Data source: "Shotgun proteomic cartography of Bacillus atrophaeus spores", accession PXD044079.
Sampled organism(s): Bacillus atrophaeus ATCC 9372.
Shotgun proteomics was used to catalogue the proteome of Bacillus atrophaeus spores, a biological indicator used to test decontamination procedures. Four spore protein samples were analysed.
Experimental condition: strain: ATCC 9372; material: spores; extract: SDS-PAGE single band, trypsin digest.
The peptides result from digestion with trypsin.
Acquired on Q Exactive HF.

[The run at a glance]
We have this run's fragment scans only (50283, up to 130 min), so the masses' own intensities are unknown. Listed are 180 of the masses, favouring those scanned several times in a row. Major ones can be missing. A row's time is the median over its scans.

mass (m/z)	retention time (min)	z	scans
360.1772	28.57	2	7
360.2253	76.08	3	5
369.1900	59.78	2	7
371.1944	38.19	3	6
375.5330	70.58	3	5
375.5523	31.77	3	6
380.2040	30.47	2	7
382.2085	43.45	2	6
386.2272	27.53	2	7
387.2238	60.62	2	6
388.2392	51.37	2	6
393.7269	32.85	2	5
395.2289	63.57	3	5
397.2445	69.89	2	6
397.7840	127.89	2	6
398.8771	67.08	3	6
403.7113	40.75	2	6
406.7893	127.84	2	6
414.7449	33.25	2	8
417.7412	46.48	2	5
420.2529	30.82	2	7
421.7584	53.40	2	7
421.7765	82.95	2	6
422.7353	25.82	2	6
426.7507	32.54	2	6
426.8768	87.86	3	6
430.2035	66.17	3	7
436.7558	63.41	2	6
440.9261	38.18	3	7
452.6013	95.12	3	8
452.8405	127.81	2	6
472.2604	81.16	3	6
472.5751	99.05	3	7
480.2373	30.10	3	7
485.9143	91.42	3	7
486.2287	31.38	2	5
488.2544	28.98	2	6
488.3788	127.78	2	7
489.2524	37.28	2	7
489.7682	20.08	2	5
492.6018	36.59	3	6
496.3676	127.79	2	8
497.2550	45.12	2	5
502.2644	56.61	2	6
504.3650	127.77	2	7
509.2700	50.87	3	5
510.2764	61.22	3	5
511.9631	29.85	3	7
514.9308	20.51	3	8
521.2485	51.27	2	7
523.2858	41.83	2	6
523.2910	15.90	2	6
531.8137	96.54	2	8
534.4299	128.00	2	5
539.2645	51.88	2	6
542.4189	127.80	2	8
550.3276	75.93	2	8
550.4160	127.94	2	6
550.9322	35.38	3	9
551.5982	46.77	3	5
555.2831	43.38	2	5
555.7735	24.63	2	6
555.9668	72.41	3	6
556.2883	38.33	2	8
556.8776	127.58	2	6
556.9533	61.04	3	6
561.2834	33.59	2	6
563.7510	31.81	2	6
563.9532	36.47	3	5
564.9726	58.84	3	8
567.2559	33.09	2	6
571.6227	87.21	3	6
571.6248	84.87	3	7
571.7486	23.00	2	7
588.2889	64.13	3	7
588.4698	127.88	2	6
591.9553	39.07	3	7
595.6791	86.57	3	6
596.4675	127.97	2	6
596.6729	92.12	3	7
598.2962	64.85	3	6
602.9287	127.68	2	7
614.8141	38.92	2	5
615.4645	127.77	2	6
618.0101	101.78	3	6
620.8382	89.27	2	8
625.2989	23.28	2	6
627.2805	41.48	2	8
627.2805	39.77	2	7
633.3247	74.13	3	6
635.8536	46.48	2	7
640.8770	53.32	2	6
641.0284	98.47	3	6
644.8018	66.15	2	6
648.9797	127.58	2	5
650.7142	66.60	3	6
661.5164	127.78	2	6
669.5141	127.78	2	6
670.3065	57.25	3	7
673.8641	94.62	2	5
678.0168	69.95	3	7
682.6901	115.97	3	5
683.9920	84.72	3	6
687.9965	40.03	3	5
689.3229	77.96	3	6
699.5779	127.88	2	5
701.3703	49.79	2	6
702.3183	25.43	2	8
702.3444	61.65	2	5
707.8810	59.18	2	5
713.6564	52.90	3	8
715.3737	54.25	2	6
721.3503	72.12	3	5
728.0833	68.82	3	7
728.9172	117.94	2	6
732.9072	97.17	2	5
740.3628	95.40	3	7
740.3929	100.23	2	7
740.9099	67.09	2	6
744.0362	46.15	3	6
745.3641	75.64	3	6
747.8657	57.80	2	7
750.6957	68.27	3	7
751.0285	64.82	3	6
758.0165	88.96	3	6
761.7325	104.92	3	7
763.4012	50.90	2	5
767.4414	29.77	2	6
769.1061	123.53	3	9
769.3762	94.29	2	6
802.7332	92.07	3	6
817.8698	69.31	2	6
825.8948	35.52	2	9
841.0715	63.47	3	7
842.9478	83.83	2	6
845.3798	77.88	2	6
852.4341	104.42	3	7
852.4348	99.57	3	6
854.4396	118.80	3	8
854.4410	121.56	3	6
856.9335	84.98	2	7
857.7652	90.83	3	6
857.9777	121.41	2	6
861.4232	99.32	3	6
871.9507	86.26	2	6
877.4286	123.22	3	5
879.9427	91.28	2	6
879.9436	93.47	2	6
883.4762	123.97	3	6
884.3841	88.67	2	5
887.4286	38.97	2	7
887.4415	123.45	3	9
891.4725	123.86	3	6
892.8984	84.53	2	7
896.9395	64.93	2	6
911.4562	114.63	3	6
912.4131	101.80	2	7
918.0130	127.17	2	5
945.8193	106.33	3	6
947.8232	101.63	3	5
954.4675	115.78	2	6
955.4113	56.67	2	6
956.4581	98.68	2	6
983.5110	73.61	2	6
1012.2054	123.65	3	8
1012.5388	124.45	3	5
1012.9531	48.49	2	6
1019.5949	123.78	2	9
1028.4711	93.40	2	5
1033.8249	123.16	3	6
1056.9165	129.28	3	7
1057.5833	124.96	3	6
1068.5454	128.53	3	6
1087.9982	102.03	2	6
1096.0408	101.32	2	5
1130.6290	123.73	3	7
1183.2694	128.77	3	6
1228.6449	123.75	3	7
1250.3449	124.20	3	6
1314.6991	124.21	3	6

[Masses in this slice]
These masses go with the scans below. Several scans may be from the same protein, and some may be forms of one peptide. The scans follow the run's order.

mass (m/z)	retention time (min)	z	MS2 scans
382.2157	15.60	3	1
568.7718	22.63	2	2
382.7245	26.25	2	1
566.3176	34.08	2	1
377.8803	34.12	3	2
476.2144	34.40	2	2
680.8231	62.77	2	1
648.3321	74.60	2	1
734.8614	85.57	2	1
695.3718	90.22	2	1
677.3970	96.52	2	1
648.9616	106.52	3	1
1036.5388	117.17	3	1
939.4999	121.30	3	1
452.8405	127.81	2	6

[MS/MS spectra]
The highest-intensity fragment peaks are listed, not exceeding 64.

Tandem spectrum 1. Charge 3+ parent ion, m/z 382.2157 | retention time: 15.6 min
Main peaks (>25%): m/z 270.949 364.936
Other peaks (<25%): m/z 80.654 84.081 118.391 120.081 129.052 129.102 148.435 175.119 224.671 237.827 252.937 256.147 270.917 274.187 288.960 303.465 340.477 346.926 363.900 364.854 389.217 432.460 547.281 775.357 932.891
Peptide call: KLKAEDADVR, probability 0.90
From: Assembly factor BSco of the Cu(A) site of cytochrome c oxidase (BATR1942_08725, A0ABM5LXT4)
Fragment ions: 84.081 -> imm(K-NH3), 175.119 -> y1, 274.187 -> y2, 389.217 -> y3, 775.357 -> y7

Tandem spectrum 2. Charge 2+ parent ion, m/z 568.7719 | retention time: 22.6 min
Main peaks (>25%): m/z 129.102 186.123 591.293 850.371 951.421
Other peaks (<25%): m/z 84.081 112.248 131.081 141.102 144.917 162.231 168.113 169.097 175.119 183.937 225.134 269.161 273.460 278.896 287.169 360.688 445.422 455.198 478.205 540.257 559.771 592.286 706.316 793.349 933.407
Peptide call: GKTGSDLGMDR, probability 0.99
From: Uridylate kinase (pyrH, A0ABM5LWD0)
Fragment ions: 84.081 -> imm(K-NH3), 168.113 -> b2-H2O, 169.097 -> b2-NH3, 175.119 -> y1, 186.123 -> b2, 269.161 -> b3-H2O, 287.169 -> b3, 478.205 -> y4, 540.257 -> y10++, 559.771 -> parent-H2O++, 591.293 -> y5, 706.316 -> y6, 793.349 -> y7, 850.371 -> y8, 933.407 -> y9-H2O, 951.421 -> y9

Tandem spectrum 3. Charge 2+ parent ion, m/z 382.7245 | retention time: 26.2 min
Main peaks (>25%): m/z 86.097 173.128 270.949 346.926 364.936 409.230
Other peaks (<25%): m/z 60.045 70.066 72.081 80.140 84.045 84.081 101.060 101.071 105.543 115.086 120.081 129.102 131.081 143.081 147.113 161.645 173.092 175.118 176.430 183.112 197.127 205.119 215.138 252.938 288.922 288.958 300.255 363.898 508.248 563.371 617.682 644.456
Peptide call: no confident match

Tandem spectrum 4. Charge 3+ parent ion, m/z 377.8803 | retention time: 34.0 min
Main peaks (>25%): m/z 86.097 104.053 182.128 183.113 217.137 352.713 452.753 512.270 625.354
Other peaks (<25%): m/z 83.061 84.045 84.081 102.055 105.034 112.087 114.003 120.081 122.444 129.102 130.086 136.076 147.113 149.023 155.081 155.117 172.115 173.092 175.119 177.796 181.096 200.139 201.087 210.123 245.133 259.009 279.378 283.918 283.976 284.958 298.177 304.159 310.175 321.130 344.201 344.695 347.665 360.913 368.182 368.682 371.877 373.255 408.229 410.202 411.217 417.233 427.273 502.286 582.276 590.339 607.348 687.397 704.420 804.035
Peptide call: QVAEPYIRR, probability 0.99
From: Uridylate kinase (pyrH, A0ABM5LWD0)
Fragment ions: 84.045 -> imm(E-H2O), 86.097 -> imm(L/I), 102.055 -> imm(E), 112.087 -> imm(R-NH3), 136.076 -> imm(Y), 175.119 -> y1, 200.139 -> a2, 210.123 -> b2-H2O, 344.201 -> y5-NH3++, 352.713 -> y5++, 371.877 -> parent-H2O+++, 408.229 -> y6-H2O++, 410.202 -> b4-H2O, 417.233 -> y6++, 427.273 -> y3-NH3, 452.753 -> y7++, 502.286 -> y8++, 590.339 -> y4-NH3, 687.397 -> y5-NH3, 704.420 -> y5

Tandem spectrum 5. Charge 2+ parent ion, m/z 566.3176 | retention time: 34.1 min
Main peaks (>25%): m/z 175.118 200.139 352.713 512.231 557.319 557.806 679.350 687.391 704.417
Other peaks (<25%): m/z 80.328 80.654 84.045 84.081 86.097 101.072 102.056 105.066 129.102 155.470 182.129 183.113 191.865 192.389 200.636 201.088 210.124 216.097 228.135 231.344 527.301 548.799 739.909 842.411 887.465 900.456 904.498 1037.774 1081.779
Same neutral mass as scan 4, at another charge and at about the same time. Recurring here: that scan's y1, y5 and y5++.
Peptide call: QVAEPYIRR, probability 0.85; alternatively other, probability 0.15
From: Uridylate kinase (pyrH, A0ABM5LWD0)
Fragment ions: 84.045 -> imm(E-H2O), 86.097 -> imm(L/I), 101.072 -> a1, 102.056 -> imm(E), 175.118 -> y1, 200.139 -> a2, 201.088 -> int AE, 210.124 -> b2-H2O, 228.135 -> b2, 352.713 -> y5++, 557.806 -> parent-NH3++, 687.391 -> y5-NH3, 704.417 -> y5, 887.465 -> y7-NH3, 904.498 -> y7

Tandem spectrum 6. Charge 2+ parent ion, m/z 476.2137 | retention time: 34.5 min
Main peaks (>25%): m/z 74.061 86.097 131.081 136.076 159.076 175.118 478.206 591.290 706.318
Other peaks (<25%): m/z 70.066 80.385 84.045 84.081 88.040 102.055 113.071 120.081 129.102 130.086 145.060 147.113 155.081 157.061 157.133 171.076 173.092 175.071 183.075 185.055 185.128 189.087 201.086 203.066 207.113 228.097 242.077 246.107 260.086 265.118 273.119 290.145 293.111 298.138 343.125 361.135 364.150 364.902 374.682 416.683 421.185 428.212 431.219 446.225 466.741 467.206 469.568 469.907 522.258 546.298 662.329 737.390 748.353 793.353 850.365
Relative to scan 2, this peptide measures about 185.12 Da lighter. Shared peaks include scan 2's y1, y4, y5, y6, y7 and y8.
Peptide call: TGSDLGMDR, probability 0.99
From: Uridylate kinase (pyrH, A0ABM5LWD0)
Fragment ions: 74.061 -> a1, 86.097 -> imm(L/I), 88.040 -> imm(D), 131.081 -> a2, 145.060 -> int GS, 159.076 -> b2, 175.071 -> int SD-CO, 175.118 -> y1, 185.055 -> int SD-H2O, 203.066 -> int SD, 228.097 -> b3-H2O, 242.077 -> int GSD-H2O, 246.107 -> b3, 260.086 -> int GSD, 273.119 -> y2-NH3, 290.145 -> y2, 343.125 -> b4-H2O, 361.135 -> b4, 416.683 -> y8-H2O++, 421.185 -> y3, 467.206 -> parent-H2O++, 478.206 -> y4, 591.290 -> y5, 706.318 -> y6, 793.353 -> y7, 850.365 -> y8

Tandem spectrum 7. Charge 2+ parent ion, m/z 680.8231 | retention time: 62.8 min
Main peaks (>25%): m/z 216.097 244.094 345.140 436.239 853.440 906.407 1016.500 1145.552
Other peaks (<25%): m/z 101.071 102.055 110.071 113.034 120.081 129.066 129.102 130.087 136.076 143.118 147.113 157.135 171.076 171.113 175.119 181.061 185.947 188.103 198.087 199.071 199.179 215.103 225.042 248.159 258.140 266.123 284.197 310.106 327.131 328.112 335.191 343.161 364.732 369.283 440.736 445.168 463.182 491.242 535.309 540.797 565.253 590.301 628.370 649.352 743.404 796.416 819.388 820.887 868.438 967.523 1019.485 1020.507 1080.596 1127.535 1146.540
Peptide call: TNEYGFNVTSTK, probability 0.99
From: DUF2140 family protein (BATR1942_08715, A0ABN3ZES4)
Fragment ions: 102.055 -> imm(E), 120.081 -> imm(F), 129.102 -> y1-H2O, 130.087 -> y1-NH3, 136.076 -> imm(Y), 147.113 -> y1, 188.103 -> a2, 198.087 -> b2-H2O, 199.071 -> b2-NH3, 216.097 -> b2, 244.094 -> int NE, 248.159 -> y2, 327.131 -> b3-H2O, 328.112 -> b3-NH3, 335.191 -> y3, 345.140 -> b3, 436.239 -> y4, 535.309 -> y5, 649.352 -> y6, 796.416 -> y7, 853.440 -> y8, 1016.500 -> y9, 1127.535 -> y10-H2O, 1145.552 -> y10

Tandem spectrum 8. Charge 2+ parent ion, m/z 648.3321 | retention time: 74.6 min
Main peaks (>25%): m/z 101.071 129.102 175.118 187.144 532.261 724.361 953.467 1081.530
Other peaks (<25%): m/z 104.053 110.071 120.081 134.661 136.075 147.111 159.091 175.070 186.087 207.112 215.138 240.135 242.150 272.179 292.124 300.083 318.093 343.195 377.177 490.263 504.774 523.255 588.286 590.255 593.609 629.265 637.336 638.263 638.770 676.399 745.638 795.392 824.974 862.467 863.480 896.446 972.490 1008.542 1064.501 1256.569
Peptide call: TIQGTASFLSDR, probability 0.99
From: Dihydrolipoyl dehydrogenase (acoL, A0ABN3Z835)
Fragment ions: 101.071 -> imm(Q), 120.081 -> imm(F), 175.118 -> y1, 186.087 -> int QG, 187.144 -> a2, 215.138 -> b2, 242.150 -> int IQ, 343.195 -> b3, 377.177 -> y3, 490.263 -> y4, 532.261 -> y10-H2O++, 637.336 -> y5, 724.361 -> y6, 795.392 -> y7, 896.446 -> y8, 953.467 -> y9, 1064.501 -> y10-NH3, 1081.530 -> y10

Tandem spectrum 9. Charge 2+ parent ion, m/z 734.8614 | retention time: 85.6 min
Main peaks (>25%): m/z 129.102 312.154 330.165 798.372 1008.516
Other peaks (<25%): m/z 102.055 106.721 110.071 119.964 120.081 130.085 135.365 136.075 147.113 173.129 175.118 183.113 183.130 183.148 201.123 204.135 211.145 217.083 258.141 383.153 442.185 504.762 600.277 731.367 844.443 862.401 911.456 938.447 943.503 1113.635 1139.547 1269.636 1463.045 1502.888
Peptide call: LSEMPLSNGMYVK, probability 0.99
From: DUF2140 family protein (BATR1942_08715, A0ABN3ZES4)
Fragment ions: 102.055 -> imm(E), 129.102 -> y1-H2O, 130.085 -> y1-NH3, 136.075 -> imm(Y), 147.113 -> y1, 173.129 -> a2, 183.113 -> b2-H2O, 183.148 -> int PL-CO, 201.123 -> b2, 211.145 -> int PL, 217.083 -> int SE, 312.154 -> b3-H2O, 330.165 -> b3, 504.762 -> y9++, 600.277 -> int PLSNGM, 798.372 -> y7, 911.456 -> y8, 1008.516 -> y9, 1139.547 -> y10

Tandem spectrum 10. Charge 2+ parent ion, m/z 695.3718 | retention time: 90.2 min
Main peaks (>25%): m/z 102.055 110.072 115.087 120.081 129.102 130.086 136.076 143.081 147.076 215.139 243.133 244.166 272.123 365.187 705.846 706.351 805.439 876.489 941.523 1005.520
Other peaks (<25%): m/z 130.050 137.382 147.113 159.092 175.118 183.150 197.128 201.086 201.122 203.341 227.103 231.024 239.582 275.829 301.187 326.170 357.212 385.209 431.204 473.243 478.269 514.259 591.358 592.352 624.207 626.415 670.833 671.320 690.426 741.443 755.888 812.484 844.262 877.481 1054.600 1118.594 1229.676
Peptide call: AAEIEADVILM(ox)AK, probability 0.99
From: Uridylate kinase (pyrH, A0ABM5LWD0)
Fragment ions: 102.055 -> imm(E), 115.087 -> a2, 129.102 -> y1-H2O, 130.086 -> y1-NH3, 143.081 -> b2, 147.113 -> y1, 201.086 -> int AE, 201.122 -> y2-NH3, 215.139 -> int EI-CO, 243.133 -> int EI, 272.123 -> b3, 301.187 -> y3-CH4SO, 357.212 -> a4, 365.187 -> y3, 385.209 -> b4, 478.269 -> y4, 514.259 -> b5, 591.358 -> y5, 690.426 -> y6, 805.439 -> y7, 812.484 -> y8-CH4SO, 876.489 -> y8, 941.523 -> y9-CH4SO, 1005.520 -> y9, 1118.594 -> y10

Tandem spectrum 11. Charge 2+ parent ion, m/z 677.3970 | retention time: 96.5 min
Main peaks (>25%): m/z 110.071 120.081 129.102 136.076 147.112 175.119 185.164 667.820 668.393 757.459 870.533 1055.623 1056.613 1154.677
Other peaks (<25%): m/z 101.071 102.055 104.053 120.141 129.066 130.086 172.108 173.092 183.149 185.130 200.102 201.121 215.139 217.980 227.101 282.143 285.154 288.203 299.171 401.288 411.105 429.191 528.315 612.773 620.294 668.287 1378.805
Peptide call: QAVGQLNELLIR, probability 0.99
From: Tyrosine-protein phosphatase (BATR1942_16045, A0ABN3ZGS6)
Fragment ions: 101.071 -> a1, 102.055 -> imm(E), 172.108 -> a2, 175.119 -> y1, 200.102 -> b2, 282.143 -> b3-NH3, 285.154 -> int VGQ, 288.203 -> y2, 299.171 -> b3, 401.288 -> y3, 528.315 -> y9++, 668.393 -> parent-H2O++, 757.459 -> y6, 870.533 -> y7, 1055.623 -> y9, 1154.677 -> y10

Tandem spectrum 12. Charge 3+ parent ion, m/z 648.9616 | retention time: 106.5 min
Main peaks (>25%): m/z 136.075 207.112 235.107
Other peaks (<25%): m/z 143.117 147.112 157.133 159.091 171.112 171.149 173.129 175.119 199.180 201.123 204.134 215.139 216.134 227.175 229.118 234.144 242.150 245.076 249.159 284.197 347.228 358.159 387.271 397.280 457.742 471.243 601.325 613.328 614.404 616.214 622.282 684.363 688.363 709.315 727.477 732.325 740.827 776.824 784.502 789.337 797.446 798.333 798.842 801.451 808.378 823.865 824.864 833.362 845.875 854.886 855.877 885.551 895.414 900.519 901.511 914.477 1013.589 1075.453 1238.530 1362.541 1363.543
Peptide call: unknown
Some peaks fit a peptide that may have been co-isolated: GLLIVLSGPSGVGK/2 at m/z 648.90, with 147.112 -> y1, 171.112 -> b2, 204.134 -> y2, 284.197 -> b3, 397.280 -> b4, 688.363 -> y8, 801.451 -> y9, 900.519 -> y10

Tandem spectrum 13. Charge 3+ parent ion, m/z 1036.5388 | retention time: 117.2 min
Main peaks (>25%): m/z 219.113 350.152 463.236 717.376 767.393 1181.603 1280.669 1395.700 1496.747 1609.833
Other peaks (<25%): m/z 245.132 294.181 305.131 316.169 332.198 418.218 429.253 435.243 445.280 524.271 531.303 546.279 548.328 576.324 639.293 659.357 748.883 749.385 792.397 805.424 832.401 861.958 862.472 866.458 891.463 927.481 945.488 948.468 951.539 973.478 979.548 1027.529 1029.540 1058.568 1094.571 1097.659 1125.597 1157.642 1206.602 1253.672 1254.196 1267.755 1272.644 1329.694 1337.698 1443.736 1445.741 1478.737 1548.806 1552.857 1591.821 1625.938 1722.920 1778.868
Peptide call: no reliable match

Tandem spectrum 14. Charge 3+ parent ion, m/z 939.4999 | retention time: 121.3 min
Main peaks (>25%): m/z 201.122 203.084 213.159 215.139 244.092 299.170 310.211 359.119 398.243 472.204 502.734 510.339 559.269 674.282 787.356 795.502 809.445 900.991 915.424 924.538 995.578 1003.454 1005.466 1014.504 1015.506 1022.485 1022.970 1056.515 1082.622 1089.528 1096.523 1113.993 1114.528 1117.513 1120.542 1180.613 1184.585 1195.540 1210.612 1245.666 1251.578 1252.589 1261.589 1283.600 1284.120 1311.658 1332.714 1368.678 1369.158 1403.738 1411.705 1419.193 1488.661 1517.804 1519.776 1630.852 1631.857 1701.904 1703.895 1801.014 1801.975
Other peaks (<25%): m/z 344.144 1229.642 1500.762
Peptide call: no confident match

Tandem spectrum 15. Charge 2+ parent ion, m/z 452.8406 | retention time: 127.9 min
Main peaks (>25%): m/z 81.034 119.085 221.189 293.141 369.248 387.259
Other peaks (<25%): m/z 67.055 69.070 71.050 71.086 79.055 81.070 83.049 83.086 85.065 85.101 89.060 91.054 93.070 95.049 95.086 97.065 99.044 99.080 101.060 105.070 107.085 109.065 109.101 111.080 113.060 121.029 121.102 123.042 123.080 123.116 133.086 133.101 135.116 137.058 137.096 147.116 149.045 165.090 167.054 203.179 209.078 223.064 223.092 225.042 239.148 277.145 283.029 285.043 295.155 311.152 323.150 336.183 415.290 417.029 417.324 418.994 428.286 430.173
Peptide call: unknown

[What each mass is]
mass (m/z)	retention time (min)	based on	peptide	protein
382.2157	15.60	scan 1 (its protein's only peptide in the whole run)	KLKAEDADVR	Assembly factor BSco of the Cu(A) site of cytochrome c oxidase (A0ABM5LXT4) (rests on one peptide)
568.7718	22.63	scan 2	GKTGSDLGMDR	pyrH
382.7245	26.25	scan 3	no label	-
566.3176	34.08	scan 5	QVAEPYIRR	pyrH
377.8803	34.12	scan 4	QVAEPYIRR	pyrH
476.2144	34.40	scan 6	TGSDLGMDR	pyrH
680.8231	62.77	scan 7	TNEYGFNVTSTK	DUF2140 family protein (A0ABN3ZES4)
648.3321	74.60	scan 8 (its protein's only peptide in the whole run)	TIQGTASFLSDR	acoL (rests on one peptide)
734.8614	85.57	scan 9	LSEMPLSNGMYVK	DUF2140 family protein (A0ABN3ZES4)
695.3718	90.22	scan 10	AAEIEADVILM(ox)AK	pyrH
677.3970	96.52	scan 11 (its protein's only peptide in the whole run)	QAVGQLNELLIR	Tyrosine-protein phosphatase (A0ABN3ZGS6) (rests on one peptide)
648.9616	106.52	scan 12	no label	-
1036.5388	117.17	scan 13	no label	-
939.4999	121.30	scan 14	no label	-
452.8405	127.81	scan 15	no label	-

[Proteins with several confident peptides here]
- Scans 2, 4, 5, 6 and 10: 4 peptides of Uridylate kinase (pyrH, A0ABM5LWD0). These scans cover residues 60-70, 109-117 and 150-162 of its 240 residues.
- Scans 7 and 9: 2 peptides of DUF2140 family protein (BATR1942_08715, A0ABN3ZES4). These scans cover residues 40-51 and 155-167 of its 187 residues.